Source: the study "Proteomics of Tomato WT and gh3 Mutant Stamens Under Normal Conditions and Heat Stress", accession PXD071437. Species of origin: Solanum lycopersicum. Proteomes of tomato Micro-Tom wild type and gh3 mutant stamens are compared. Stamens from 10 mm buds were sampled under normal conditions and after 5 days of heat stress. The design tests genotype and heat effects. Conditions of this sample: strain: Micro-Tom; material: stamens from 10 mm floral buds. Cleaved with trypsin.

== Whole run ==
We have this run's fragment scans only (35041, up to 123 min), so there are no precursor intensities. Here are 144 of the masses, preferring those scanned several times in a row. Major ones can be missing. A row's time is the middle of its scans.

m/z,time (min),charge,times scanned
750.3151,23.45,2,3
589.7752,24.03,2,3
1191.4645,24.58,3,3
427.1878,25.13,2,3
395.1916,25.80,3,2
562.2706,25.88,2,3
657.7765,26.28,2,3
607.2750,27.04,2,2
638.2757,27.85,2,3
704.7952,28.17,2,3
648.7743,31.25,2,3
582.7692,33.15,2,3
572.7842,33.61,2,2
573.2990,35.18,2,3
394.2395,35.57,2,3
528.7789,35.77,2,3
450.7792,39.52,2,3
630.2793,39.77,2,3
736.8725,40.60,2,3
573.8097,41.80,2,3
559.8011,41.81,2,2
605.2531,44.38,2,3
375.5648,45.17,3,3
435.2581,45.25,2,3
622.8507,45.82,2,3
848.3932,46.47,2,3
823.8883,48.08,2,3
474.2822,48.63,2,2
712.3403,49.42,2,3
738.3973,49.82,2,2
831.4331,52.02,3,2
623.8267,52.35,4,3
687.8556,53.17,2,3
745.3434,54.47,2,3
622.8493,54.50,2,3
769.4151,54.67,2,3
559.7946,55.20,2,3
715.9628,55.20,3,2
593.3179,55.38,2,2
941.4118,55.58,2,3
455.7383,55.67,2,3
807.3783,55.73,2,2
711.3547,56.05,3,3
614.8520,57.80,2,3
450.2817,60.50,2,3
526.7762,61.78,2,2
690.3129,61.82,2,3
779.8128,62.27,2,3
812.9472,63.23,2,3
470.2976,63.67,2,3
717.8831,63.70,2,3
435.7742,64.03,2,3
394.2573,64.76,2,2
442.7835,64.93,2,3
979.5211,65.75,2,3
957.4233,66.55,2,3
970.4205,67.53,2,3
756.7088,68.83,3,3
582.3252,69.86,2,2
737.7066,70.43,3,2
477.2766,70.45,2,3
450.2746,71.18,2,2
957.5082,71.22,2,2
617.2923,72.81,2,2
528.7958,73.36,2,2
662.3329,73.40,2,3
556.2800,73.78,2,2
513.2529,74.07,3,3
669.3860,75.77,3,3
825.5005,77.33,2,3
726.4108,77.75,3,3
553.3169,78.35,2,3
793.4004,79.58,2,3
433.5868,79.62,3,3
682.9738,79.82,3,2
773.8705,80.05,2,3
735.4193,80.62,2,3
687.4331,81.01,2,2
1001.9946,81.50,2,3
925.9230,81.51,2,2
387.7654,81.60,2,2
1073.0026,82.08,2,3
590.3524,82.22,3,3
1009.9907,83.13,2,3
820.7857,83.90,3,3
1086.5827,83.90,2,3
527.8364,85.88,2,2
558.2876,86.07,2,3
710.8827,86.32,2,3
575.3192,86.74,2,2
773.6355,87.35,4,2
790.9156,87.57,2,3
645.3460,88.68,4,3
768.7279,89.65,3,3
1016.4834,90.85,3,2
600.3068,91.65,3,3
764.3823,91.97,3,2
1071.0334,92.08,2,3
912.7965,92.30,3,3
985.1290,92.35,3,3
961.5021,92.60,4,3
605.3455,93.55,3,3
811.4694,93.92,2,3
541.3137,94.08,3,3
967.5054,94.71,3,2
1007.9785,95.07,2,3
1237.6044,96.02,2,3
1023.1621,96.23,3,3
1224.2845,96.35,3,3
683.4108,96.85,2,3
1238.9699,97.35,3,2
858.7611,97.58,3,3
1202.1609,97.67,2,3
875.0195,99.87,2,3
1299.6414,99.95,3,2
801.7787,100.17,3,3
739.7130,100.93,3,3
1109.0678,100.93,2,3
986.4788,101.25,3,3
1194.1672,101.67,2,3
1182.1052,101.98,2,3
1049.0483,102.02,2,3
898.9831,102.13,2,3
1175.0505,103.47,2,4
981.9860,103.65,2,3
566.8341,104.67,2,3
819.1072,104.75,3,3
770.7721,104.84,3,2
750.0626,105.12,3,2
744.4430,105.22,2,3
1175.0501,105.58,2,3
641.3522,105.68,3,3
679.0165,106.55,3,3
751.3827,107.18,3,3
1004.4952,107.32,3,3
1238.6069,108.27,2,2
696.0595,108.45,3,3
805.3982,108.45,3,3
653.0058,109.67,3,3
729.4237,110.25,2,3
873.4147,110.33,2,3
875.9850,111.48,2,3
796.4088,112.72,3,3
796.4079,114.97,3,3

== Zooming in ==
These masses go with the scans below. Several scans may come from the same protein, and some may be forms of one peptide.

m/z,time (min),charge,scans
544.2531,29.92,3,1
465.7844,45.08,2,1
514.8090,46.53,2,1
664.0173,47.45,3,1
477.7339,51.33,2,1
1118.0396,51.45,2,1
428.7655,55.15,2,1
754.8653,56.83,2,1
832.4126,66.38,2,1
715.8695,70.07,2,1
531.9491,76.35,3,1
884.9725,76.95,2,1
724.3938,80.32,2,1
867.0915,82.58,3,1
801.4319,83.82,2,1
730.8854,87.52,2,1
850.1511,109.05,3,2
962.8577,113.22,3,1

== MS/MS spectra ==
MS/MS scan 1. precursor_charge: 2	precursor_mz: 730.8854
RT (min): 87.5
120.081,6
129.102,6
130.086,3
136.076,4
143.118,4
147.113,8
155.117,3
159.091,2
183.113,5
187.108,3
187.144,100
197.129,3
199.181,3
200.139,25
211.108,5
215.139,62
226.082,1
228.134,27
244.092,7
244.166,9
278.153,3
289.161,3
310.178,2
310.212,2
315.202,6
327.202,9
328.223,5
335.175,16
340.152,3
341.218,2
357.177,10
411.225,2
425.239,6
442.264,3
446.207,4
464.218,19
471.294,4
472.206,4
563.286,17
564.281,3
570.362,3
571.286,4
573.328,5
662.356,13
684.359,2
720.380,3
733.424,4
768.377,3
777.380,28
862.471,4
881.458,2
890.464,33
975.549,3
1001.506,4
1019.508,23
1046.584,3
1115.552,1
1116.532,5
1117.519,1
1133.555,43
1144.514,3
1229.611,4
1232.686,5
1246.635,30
What each peak is: 147.11 y1+; 278.15 y2+; 335.18 y3+; 464.22 y4+; 563.29 y5+; 662.36 y6+; 777.38 y7+; 890.46 y8+; 1019.51 y9+; 1133.56 y10+; 1246.64 y11+; 215.14 b2+; 328.22 b3+; 442.26 b4+; 129.10 y1-H2O+; 130.09 y1-NH3+; 446.21 y4-H2O+; 1001.51 y9-H2O+; 1116.53 y10-NH3+; 1229.61 y11-NH3+; 197.13 b2-H2O+; 310.21 b3-H2O+; 425.24 b4-NH3+; 881.46 b8-NH3+; 187.14 a2+; 200.14 internal-LN-CO; 226.08 internal-NE-H2O; 228.13 internal-LN; 244.09 internal-NE; 341.22 internal-LLN; 357.18 internal-LNE; 472.21 internal-NELD
Leading candidate: TLLNELDVVEGMK (confidence 0.99)
Protein: Chaperonin CPN60-2, mitochondrial (LOC101250927, A0A3Q7I956)

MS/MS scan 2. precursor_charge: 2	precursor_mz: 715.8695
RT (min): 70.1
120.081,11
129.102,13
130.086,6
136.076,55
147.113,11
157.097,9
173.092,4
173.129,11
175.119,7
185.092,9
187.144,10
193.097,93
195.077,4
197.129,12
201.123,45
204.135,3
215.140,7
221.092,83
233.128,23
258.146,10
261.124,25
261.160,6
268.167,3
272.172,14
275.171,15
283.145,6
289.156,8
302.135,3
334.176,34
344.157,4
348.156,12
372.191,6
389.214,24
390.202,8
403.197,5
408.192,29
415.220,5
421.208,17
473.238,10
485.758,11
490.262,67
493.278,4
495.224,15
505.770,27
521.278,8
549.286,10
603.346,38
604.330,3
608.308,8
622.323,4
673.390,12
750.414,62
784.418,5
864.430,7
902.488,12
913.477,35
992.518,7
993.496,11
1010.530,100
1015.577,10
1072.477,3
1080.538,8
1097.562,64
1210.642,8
What each peak is: 147.11 y1+; 275.17 y2+; 389.21 y3+; 490.26 y4+; 603.35 y5+; 750.41 y6+; 913.48 y7+; 1010.53 y8+; 505.77 y8++; 1097.56 y9+; 549.29 y9++; 1210.64 y10+; 221.09 b2+; 334.18 b3+; 421.21 b4+; 129.10 y1-H2O+; 130.09 y1-NH3+; 258.15 y2-NH3+; 372.19 y3-NH3+; 473.24 y4-NH3+; 992.52 y8-H2O+; 993.50 y8-NH3+; 1080.54 y9-NH3+; 403.20 b4-H2O+; 193.10 a2+; 157.10 internal-SP-CO; 173.13 internal-IS-CO; 185.09 internal-SP; 187.14 internal-IT-CO; 197.13 internal-IT-H2O; 201.12 internal-IS; 215.14 internal-IT; 233.13 internal-PY-CO; 261.12 internal-PY; 261.16 internal-FI; 344.16 internal-TNQ; 348.16 internal-SPY; 408.19 internal-PYF; 495.22 internal-SPYF; 521.28 internal-PYFI; 622.32 internal-PYFIT; 120.08 imm F; 136.08 imm Y
Leading candidate: GYISPYFITNQK (confidence 0.99)
Protein: Chaperonin CPN60-2, mitochondrial (LOC101250927, A0A3Q7I956)

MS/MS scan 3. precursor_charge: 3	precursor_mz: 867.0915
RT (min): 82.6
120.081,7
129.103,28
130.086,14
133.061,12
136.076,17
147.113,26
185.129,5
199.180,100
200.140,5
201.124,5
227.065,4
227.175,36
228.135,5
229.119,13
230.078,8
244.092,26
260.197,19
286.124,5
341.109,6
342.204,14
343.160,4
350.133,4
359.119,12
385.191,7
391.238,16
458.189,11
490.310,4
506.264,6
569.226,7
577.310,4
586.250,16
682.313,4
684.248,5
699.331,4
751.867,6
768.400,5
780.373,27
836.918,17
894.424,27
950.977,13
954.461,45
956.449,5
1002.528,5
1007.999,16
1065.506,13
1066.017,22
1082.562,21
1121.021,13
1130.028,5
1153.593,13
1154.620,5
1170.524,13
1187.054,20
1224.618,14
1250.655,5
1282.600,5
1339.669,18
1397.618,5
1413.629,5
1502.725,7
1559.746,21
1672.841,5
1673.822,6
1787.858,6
What each peak is: 147.11 y1+; 260.20 y2+; 391.24 y3+; 506.26 y4+; 768.40 y6+; 954.46 y8+; 1082.56 y9+; 1153.59 y10+; 1224.62 y11+; 1339.67 y12+; 1502.73 y13+; 751.87 y13++; 1559.75 y14+; 780.37 y14++; 1672.84 y15+; 836.92 y15++; 1787.86 y16+; 894.42 y16++; 950.98 y17++; 1008.00 y18++; 1065.51 y19++; 1187.05 y21++; 227.18 b2+; 342.20 b3+; 699.33 b6+; 129.10 y1-H2O+; 130.09 y1-NH3+; 1121.02 y20-NH3++; 682.31 b6-NH3+; 199.18 a2+; 200.14 internal-AK; 201.12 internal-LD-CO; 228.14 internal-NL; 229.12 internal-LD; 230.08 internal-DN; 244.09 internal-DQ; 343.16 internal-DNL; 350.13 internal-YDA; 359.12 internal-DQD; 458.19 internal-DNLD; 136.08 imm Y; 1066.02 y19++ isotope
Leading candidate: LLDQDNLDLGYDAAKGEYVDMIK (confidence 0.99)
Protein: Chaperonin CPN60-2, mitochondrial (LOC101250927, A0A3Q7I956)

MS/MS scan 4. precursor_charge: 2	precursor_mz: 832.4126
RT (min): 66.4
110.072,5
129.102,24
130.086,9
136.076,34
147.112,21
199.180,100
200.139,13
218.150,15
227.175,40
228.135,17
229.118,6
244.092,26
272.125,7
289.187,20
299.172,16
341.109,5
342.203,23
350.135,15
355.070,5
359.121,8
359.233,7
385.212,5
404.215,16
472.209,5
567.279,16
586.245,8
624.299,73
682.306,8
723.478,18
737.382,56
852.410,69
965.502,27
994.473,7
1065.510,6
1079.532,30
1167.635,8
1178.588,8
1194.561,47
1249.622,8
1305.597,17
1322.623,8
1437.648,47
Compared with scan 3, this peptide measures about 935.44 Da lighter. Shared peaks include scan 3's b2+, b3+ and y1+. Moved by the same mass: scan 3's y10+ to 218.15 (y2+ here), y13+ to 567.28 (y5+ here), y14+ to 624.30 (y6+ here), y15+ to 737.38 (y7+ here), y16+ to 852.41 (y8+ here).
What each peak is: 147.11 y1+; 218.15 y2+; 289.19 y3+; 404.22 y4+; 567.28 y5+; 624.30 y6+; 737.38 y7+; 852.41 y8+; 965.50 y9+; 1079.53 y10+; 1194.56 y11+; 1322.62 y12+; 1437.65 y13+; 227.18 b2+; 342.20 b3+; 129.10 y1-H2O+; 130.09 y1-NH3+; 200.14 y2-H2O+; 1305.60 y12-NH3+; 682.31 b6-NH3+; 199.18 a2+; 228.14 internal-NL; 229.12 internal-LD; 244.09 internal-DQ; 350.14 internal-YDA; 359.12 internal-DQD; 136.08 imm Y
Leading candidate: LLDQDNLDLGYDAAK (confidence 0.99)
Protein: Chaperonin CPN60-2, mitochondrial (LOC101250927, A0A3Q7I956)

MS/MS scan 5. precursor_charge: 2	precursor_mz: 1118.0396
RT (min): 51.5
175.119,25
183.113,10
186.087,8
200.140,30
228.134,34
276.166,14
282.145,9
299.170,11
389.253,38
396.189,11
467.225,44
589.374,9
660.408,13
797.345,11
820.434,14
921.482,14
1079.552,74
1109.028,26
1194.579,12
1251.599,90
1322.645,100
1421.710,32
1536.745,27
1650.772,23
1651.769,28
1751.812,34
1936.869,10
What each peak is: 175.12 y1+; 276.17 y2+; 389.25 y3+; 589.37 y5+; 660.41 y6+; 820.43 y7+; 921.48 y8+; 1079.55 y10+; 1194.58 y11+; 1251.60 y12+; 1322.65 y13+; 1421.71 y14+; 1536.75 y15+; 1650.77 y16+; 1751.81 y17+; 228.13 b2+; 299.17 b3+; 282.15 b3-NH3+; 396.19 b4-NH3+; 467.23 b5-NH3+; 797.35 b8-NH3+; 200.14 a2+; 1109.03 precursor-H2O++; 186.09 internal-AN; 1651.77 y16+ isotope
Leading candidate: QVANATNDVAGDGTTC(cam)ATVLTR (confidence 0.99)
Protein: Chaperonin CPN60-2, mitochondrial (LOC101250927, A0A3Q7I956)

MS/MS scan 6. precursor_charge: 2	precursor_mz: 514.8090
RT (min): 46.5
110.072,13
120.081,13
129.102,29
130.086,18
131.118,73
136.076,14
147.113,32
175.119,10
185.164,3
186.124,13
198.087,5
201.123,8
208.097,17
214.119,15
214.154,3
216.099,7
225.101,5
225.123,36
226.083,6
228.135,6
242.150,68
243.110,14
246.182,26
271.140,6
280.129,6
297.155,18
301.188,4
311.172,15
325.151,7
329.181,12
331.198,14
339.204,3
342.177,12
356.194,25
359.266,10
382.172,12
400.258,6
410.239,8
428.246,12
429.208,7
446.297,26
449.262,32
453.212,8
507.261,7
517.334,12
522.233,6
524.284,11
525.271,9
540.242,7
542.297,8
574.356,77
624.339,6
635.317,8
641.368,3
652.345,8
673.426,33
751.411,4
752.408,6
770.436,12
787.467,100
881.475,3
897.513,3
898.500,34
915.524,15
What each peak is: 147.11 y1+; 246.18 y2+; 359.27 y3+; 446.30 y4+; 517.33 y5+; 574.36 y6+; 673.43 y7+; 787.47 y8+; 915.52 y9+; 242.15 b2+; 356.19 b3+; 129.10 y1-H2O+; 130.09 y1-NH3+; 770.44 y8-NH3+; 897.51 y9-H2O+; 898.50 y9-NH3+; 449.26 y9-H2O++; 225.12 b2-NH3+; 652.35 b7-H2O+; 214.15 a2+; 186.12 internal-NV-CO; 198.09 internal-GAS-H2O; 201.12 internal-SL; 214.12 internal-NV; 216.10 internal-GAS; 228.14 internal-VGA; 243.11 internal-QN; 271.14 internal-NVG; 329.18 internal-GASL; 342.18 internal-QNV
Leading candidate: IQNVGASLVK (confidence 0.99)
Protein: Chaperonin CPN60-2, mitochondrial (LOC101250927, A0A3Q7I956)

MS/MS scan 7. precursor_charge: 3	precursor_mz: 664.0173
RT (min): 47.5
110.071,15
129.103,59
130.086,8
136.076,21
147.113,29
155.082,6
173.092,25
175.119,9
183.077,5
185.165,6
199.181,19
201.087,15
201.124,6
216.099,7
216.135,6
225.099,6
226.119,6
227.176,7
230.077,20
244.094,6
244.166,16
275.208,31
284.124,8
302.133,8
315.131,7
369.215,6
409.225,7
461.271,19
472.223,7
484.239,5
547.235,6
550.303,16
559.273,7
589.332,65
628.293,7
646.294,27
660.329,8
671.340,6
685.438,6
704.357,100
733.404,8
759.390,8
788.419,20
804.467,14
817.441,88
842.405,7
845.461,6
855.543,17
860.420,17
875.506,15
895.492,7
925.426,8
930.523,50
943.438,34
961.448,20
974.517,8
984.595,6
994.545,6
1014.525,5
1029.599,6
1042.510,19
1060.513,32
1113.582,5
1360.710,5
What each peak is: 147.11 y1+; 275.21 y2+; 461.27 y4+; 589.33 y6+; 704.36 y7+; 817.44 y8+; 409.23 y8++; 930.52 y9+; 1029.60 y10+; 1360.71 y13+; 788.42 y15++; 201.09 b2+; 302.13 b3+; 961.45 b9+; 1060.51 b10+; 129.10 y1-H2O+; 130.09 y1-NH3+; 183.08 b2-H2O+; 284.12 b3-H2O+; 484.24 b5-H2O+; 943.44 b9-H2O+; 472.22 b9-H2O++; 1042.51 b10-H2O+; 173.09 a2+; 199.18 internal-IL-CO; 201.12 internal-IS; 216.14 internal-SK; 227.18 internal-IL; 244.09 internal-DGA; 315.13 internal-GAGE
Leading candidate: EATISKDDTVILDGAGEKK (confidence 0.99)
Protein: Chaperonin CPN60-2, mitochondrial (LOC101250927, A0A3Q7I956)

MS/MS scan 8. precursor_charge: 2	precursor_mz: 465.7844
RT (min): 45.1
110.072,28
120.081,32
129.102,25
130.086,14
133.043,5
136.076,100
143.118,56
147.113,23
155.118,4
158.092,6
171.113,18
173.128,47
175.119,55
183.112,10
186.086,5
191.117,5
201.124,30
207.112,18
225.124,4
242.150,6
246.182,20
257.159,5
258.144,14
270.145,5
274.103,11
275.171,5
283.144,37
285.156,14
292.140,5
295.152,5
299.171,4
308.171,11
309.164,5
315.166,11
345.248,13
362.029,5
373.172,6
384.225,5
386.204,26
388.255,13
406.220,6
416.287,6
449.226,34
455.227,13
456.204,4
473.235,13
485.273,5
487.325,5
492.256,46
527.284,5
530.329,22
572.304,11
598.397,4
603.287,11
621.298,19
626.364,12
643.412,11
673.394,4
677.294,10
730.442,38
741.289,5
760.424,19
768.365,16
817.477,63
What each peak is: 147.11 y1+; 246.18 y2+; 345.25 y3+; 416.29 y4+; 530.33 y5+; 643.41 y6+; 730.44 y7+; 817.48 y8+; 201.12 b2+; 129.10 y1-H2O+; 130.09 y1-NH3+; 257.16 y5-NH3++; 183.11 b2-H2O+; 270.15 b3-H2O+; 173.13 a2+; 285.16 internal-NAV; 299.17 internal-INA; 315.17 internal-SIN; 384.23 internal-NAVV; 386.20 internal-SINA
Leading candidate: ISSINAVVK (confidence 0.99)
Protein: Chaperonin CPN60-2, mitochondrial (LOC101250927, A0A3Q7I956)

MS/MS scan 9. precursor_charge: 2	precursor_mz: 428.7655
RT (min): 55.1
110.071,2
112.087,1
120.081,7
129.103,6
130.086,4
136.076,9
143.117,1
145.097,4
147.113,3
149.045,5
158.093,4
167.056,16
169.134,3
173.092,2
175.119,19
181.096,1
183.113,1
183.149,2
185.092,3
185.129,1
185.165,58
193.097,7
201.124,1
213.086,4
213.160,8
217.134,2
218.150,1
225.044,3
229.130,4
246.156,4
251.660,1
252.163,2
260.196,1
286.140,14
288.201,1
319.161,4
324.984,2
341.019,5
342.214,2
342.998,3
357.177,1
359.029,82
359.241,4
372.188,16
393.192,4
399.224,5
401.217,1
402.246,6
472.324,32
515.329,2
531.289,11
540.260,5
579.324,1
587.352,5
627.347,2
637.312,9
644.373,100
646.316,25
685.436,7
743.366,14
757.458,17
What each peak is: 175.12 y1+; 246.16 y2+; 359.24 y3+; 472.32 y4+; 587.35 y5+; 644.37 y6+; 757.46 y7+; 213.16 b2+; 158.09 y1-NH3+; 229.13 y2-NH3+; 342.21 y3-NH3+; 627.35 y6-NH3+; 185.17 a2+; 185.13 internal-IA; 286.14 internal-IGD; 399.22 internal-IGDL; 112.09 imm R-NH3
Leading candidate: VIGDLIAR (confidence 0.99)
Protein: Chaperonin CPN60-2, mitochondrial (LOC101250927, A0A3Q7I956)

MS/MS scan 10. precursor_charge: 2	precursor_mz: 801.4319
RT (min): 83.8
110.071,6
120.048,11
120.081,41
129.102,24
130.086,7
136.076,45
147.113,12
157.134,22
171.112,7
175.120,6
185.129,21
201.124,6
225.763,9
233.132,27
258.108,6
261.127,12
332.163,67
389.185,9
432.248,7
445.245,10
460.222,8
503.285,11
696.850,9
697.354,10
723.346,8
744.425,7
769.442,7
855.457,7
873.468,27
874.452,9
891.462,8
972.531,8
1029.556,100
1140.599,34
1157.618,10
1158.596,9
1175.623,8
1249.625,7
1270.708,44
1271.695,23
What each peak is: 147.11 y1+; 432.25 y4+; 503.29 y5+; 744.43 y7+; 873.47 y8+; 972.53 y9+; 1029.56 y10+; 1157.62 y11+; 1270.71 y12+; 185.13 b2+; 332.16 b3+; 445.25 b4+; 129.10 y1-H2O+; 130.09 y1-NH3+; 855.46 y8-H2O+; 1140.60 y11-NH3+; 157.13 a2+; 171.11 internal-AV; 233.13 internal-LM(ox)-CO; 258.11 internal-EQ; 261.13 internal-LM(ox); 389.19 internal-M(ox)LQ
Leading candidate: ALM(ox)LQGVEQLADAVK (confidence 0.99)
Protein: Chaperonin CPN60-2, mitochondrial (LOC101250927, A0A3Q7I956)

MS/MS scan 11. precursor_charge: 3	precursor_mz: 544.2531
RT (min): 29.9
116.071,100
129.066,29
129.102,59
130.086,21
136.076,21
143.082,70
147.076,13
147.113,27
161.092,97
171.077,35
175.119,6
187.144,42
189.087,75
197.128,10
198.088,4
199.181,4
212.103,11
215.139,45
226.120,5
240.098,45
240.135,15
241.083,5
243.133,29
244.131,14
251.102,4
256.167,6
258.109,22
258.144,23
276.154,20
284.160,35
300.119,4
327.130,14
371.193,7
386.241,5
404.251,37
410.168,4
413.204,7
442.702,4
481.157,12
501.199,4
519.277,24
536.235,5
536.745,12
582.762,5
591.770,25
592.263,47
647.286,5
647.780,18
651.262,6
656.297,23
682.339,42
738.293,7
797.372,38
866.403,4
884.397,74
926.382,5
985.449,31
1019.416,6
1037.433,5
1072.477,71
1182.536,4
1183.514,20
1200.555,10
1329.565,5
What each peak is: 147.11 y1+; 276.15 y2+; 404.25 y3+; 519.28 y4+; 682.34 y5+; 797.37 y6+; 884.40 y7+; 442.70 y7++; 985.45 y8+; 1072.48 y9+; 536.75 y9++; 1200.56 y10+; 1329.57 y11+; 189.09 b2+; 129.10 y1-H2O+; 130.09 y1-NH3+; 258.14 y2-H2O+; 386.24 y3-H2O+; 1182.54 y10-H2O+; 1183.51 y10-NH3+; 591.77 y10-H2O++; 592.26 y10-NH3++; 656.30 y11-H2O++; 171.08 b2-H2O+; 284.16 b3-H2O+; 413.20 b4-H2O+; 161.09 a2+; 187.14 internal-TI-CO; 197.13 internal-TI-H2O; 215.14 internal-TI; 240.10 internal-EQ-H2O; 243.13 internal-IE; 244.13 internal-DK; 258.11 internal-EQ; 371.19 internal-IEQ; 481.16 internal-SDYD; 536.24 internal-YDKE; 136.08 imm Y
Leading candidate: STIEQSTSDYDKEK (confidence 0.99)
Protein: Chaperonin CPN60-2, mitochondrial (LOC101250927, A0A3Q7I956)

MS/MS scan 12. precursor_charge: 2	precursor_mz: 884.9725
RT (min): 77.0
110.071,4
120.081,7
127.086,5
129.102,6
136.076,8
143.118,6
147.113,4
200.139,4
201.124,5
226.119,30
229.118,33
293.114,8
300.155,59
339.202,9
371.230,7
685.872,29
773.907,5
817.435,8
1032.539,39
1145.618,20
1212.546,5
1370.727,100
What each peak is: 817.44 y7+; 1032.54 y9+; 1145.62 y10+; 1370.73 y12+; 685.87 y12++; 229.12 b2+; 300.16 b3+; 201.12 a2+; 226.12 internal-PQ; 339.20 internal-PQI
Leading candidate: LDAVPQISQAEIELSR (confidence 0.90)
Protein: CBS domain-containing protein (LOC101245800, A0A3Q7ENB6)

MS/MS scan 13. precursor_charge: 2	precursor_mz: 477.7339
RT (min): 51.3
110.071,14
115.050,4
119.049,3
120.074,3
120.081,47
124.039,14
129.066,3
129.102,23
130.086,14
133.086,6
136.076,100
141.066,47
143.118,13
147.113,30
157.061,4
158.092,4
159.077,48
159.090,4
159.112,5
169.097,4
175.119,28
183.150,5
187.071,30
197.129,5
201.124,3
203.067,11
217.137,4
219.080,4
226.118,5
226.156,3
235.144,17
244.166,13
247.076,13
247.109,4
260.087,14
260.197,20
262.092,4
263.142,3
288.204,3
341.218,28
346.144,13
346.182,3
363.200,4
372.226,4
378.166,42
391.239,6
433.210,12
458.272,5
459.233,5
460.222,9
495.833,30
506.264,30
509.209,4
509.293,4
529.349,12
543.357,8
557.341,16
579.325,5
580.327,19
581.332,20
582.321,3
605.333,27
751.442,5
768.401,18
Compared with scan 3, the neutral mass is about 1644.80 Da lighter. Shared peaks include that scan's y1+, y2+, y3+, y4+ and y6+.
What each peak is: 147.11 y1+; 260.20 y2+; 391.24 y3+; 506.26 y4+; 605.33 y5+; 768.40 y6+; 187.07 b2+; 129.10 y1-H2O+; 130.09 y1-NH3+; 159.08 a2+; 346.14 internal-VDM; 378.17 internal-YVD; 509.21 internal-YVDM; 136.08 imm Y
Leading candidate: GEYVDMIK (confidence 0.99)
Protein: Chaperonin CPN60-2, mitochondrial (LOC101250927, A0A3Q7I956)

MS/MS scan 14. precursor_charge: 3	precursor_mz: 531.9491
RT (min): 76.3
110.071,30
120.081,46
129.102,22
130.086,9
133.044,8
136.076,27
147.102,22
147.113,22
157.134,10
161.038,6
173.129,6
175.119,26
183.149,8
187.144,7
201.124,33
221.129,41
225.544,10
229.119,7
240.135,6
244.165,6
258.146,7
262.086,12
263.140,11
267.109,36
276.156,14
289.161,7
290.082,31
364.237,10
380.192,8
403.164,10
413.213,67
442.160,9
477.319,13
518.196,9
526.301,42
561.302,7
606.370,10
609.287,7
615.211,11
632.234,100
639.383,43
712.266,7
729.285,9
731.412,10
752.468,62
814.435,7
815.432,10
What each peak is: 147.11 y1+; 276.16 y2+; 413.21 y3+; 526.30 y4+; 639.38 y5+; 752.47 y6+; 290.08 b2+; 403.16 b3+; 518.20 b4+; 632.23 b5+; 729.29 b6+; 129.10 y1-H2O+; 130.09 y1-NH3+; 258.15 y2-H2O+; 615.21 b5-NH3+; 712.27 b6-NH3+; 133.04 a1+; 262.09 a2+; 201.12 internal-LD-CO; 229.12 internal-LD; 267.11 internal-HE; 364.24 internal-LIH; 380.19 internal-IHE; 477.32 internal-ILIH; 110.07 imm H
Leading candidate: C(cam)ELDNPLILIHEK (confidence 0.99)
Protein: Chaperonin CPN60-2, mitochondrial (LOC101250927, A0A3Q7I956)

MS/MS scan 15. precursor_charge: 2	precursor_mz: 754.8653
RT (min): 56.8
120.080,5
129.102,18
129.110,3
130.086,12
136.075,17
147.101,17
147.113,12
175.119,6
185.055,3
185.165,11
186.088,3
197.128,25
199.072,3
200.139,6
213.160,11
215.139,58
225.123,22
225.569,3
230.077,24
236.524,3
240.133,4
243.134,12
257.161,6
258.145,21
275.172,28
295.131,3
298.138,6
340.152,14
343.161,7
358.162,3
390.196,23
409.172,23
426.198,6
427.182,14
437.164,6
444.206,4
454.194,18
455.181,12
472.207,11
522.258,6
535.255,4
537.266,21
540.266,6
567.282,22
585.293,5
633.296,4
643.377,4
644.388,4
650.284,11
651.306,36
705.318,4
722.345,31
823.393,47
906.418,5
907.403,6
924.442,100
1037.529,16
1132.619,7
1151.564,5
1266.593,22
What each peak is: 147.11 y1+; 275.17 y2+; 390.20 y3+; 537.27 y4+; 651.31 y5+; 722.35 y6+; 823.39 y7+; 924.44 y8+; 1037.53 y9+; 1151.56 y10+; 1266.59 y11+; 243.13 b2+; 358.16 b3+; 472.21 b4+; 585.29 b5+; 129.10 y1-H2O+; 130.09 y1-NH3+; 257.16 y2-H2O+; 258.15 y2-NH3+; 633.30 y5-H2O+; 705.32 y6-NH3+; 906.42 y8-H2O+; 907.40 y8-NH3+; 225.12 b2-H2O+; 340.15 b3-H2O+; 454.19 b4-H2O+; 455.18 b4-NH3+; 567.28 b5-H2O+; 215.14 a2+; 444.21 a4+; 186.09 internal-AN; 230.08 internal-DN; 343.16 internal-LDN; 120.08 imm F
Leading candidate: ELDNLTTANFDQK (confidence 0.99)
Protein: Chaperonin CPN60-2, mitochondrial (LOC101250927, A0A3Q7I956)

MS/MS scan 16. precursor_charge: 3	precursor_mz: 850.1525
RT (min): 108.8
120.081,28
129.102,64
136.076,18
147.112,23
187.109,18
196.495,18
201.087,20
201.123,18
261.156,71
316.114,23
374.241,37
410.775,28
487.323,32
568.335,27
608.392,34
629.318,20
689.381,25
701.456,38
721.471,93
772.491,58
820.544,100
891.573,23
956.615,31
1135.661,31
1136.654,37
What each peak is: 147.11 y1+; 261.16 y2+; 374.24 y3+; 487.32 y4+; 701.46 y6+; 772.49 y7+; 956.62 y9+; 608.39 b5+; 721.47 b6+; 820.54 b7+; 410.78 b7++; 891.57 b8+; 1135.66 b10+; 568.34 b10++; 129.10 y1-H2O+; 201.09 internal-AE; 316.11 internal-AED
Leading candidate: QRPLLIVAEDVDNEALATLILNK (confidence 0.99)
Protein: Chaperonin CPN60-2, mitochondrial (LOC101250927, A0A3Q7I956)

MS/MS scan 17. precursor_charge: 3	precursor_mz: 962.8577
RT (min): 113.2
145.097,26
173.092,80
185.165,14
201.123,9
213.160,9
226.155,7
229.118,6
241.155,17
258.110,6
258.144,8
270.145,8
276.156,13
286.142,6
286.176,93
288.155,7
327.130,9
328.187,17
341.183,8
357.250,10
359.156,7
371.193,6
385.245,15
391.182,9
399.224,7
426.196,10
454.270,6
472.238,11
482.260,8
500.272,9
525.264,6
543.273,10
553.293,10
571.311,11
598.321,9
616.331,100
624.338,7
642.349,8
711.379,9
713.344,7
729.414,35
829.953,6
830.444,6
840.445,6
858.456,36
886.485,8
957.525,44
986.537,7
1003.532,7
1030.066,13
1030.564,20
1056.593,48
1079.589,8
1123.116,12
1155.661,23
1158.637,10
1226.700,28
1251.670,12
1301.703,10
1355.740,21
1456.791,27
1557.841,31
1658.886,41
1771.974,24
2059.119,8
What each peak is: 276.16 y2+; 391.18 y3+; 616.33 y5+; 729.41 y6+; 858.46 y7+; 957.53 y8+; 1056.59 y9+; 1155.66 y10+; 1226.70 y11+; 1355.74 y12+; 1456.79 y13+; 1557.84 y14+; 1658.89 y15+; 829.95 y15++; 1771.97 y16+; 886.49 y16++; 986.54 y18++; 2059.12 y19+; 1030.07 y19++; 1079.59 y20++; 1123.12 y21++; 1158.64 y22++; 1251.67 y24++; 173.09 b2+; 286.18 b3+; 385.25 b4+; 500.27 b5+; 571.31 b6+; 642.35 b7+; 258.14 y2-H2O+; 598.32 y5-H2O+; 840.45 y7-H2O+; 482.26 b5-H2O+; 553.29 b6-H2O+; 624.34 b7-H2O+; 145.10 a2+; 357.25 a4+; 185.17 internal-LV-CO; 201.12 internal-SL; 213.16 internal-LV; 226.16 internal-PK; 229.12 internal-VE; 258.11 internal-DAA; 270.15 internal-SSL-H2O; 286.14 internal-VDA; 288.16 internal-SSL; 328.19 internal-LVD; 341.18 internal-PKD; 399.22 internal-ALVD; 454.27 internal-LPKD; 1030.56 y19++ isotope
Leading candidate: TALVDAASVSSLLTTTEAVVVELPKDEK (confidence 0.99)
Protein: Chaperonin CPN60-2, mitochondrial (LOC101250927, A0A3Q7I956)

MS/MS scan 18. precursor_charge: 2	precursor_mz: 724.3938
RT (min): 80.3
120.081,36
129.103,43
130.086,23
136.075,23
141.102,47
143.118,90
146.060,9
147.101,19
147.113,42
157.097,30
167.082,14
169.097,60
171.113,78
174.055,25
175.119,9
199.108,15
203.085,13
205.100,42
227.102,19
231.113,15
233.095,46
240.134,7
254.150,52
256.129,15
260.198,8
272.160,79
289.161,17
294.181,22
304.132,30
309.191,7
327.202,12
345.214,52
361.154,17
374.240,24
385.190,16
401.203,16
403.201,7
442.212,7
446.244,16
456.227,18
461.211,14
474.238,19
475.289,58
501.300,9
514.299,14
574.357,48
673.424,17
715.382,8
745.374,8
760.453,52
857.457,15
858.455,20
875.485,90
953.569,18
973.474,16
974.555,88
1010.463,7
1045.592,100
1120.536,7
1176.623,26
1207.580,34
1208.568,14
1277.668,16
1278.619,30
What each peak is: 147.11 y1+; 260.20 y2+; 374.24 y3+; 475.29 y4+; 574.36 y5+; 673.42 y6+; 760.45 y7+; 875.49 y8+; 974.56 y9+; 1045.59 y10+; 1176.62 y11+; 1277.67 y12+; 171.11 b2+; 272.16 b3+; 403.20 b4+; 474.24 b5+; 129.10 y1-H2O+; 130.09 y1-NH3+; 858.46 y8-NH3+; 514.30 y10-H2O++; 254.15 b3-H2O+; 385.19 b4-H2O+; 456.23 b5-H2O+; 143.12 a2+; 446.24 a5+; 715.38 precursor-H2O++; 203.09 internal-MA; 205.10 internal-TM-CO; 233.10 internal-TM; 304.13 internal-TMA; 401.20 internal-VDSV
Leading candidate: GITMAVDSVVTNLK (confidence 0.99)
Protein: Chaperonin CPN60-2, mitochondrial (LOC101250927, A0A3Q7I956)

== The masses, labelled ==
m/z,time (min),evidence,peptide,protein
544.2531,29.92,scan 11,STIEQSTSDYDKEK,"Chaperonin CPN60-2, mitochondrial (A0A3Q7I956)"
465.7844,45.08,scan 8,ISSINAVVK,"Chaperonin CPN60-2, mitochondrial (A0A3Q7I956)"
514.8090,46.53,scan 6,IQNVGASLVK,"Chaperonin CPN60-2, mitochondrial (A0A3Q7I956)"
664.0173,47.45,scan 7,EATISKDDTVILDGAGEKK,"Chaperonin CPN60-2, mitochondrial (A0A3Q7I956)"
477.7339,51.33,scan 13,GEYVDMIK,"Chaperonin CPN60-2, mitochondrial (A0A3Q7I956)"
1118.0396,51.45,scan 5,QVANATNDVAGDGTTC(cam)ATVLTR,"Chaperonin CPN60-2, mitochondrial (A0A3Q7I956)"
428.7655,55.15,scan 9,VIGDLIAR,"Chaperonin CPN60-2, mitochondrial (A0A3Q7I956)"
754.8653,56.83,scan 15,ELDNLTTANFDQK,"Chaperonin CPN60-2, mitochondrial (A0A3Q7I956)"
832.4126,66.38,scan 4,LLDQDNLDLGYDAAK,"Chaperonin CPN60-2, mitochondrial (A0A3Q7I956)"
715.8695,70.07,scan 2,GYISPYFITNQK,"Chaperonin CPN60-2, mitochondrial (A0A3Q7I956)"
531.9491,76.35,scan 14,C(cam)ELDNPLILIHEK,"Chaperonin CPN60-2, mitochondrial (A0A3Q7I956)"
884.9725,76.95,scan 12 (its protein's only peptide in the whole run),LDAVPQISQAEIELSR,CBS domain-containing protein (A0A3Q7ENB6) (rests on one peptide)
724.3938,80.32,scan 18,GITMAVDSVVTNLK,"Chaperonin CPN60-2, mitochondrial (A0A3Q7I956)"
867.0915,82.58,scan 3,LLDQDNLDLGYDAAKGEYVDMIK,"Chaperonin CPN60-2, mitochondrial (A0A3Q7I956)"
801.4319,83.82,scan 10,ALM(ox)LQGVEQLADAVK,"Chaperonin CPN60-2, mitochondrial (A0A3Q7I956)"
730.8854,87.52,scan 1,TLLNELDVVEGMK,"Chaperonin CPN60-2, mitochondrial (A0A3Q7I956)"
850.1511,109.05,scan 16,QRPLLIVAEDVDNEALATLILNK,"Chaperonin CPN60-2, mitochondrial (A0A3Q7I956)"
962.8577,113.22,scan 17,TALVDAASVSSLLTTTEAVVVELPKDEK,"Chaperonin CPN60-2, mitochondrial (A0A3Q7I956)"

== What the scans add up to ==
- Scans 1, 2, 3, 4, 5, 6, 7, 8, 9, 10, 11, 13, 14, 15, 16, 17 and 18: 17 peptides of Chaperonin CPN60-2, mitochondrial (LOC101250927, A0A3Q7I956). These scans cover residues 45-59, 97-128, 150-163, 188-195, 213-225, 229-240, 244-256, 258-266, 275-297, 353-371, 382-395, 456-468, 500-522 and 534-561 of its 579 residues.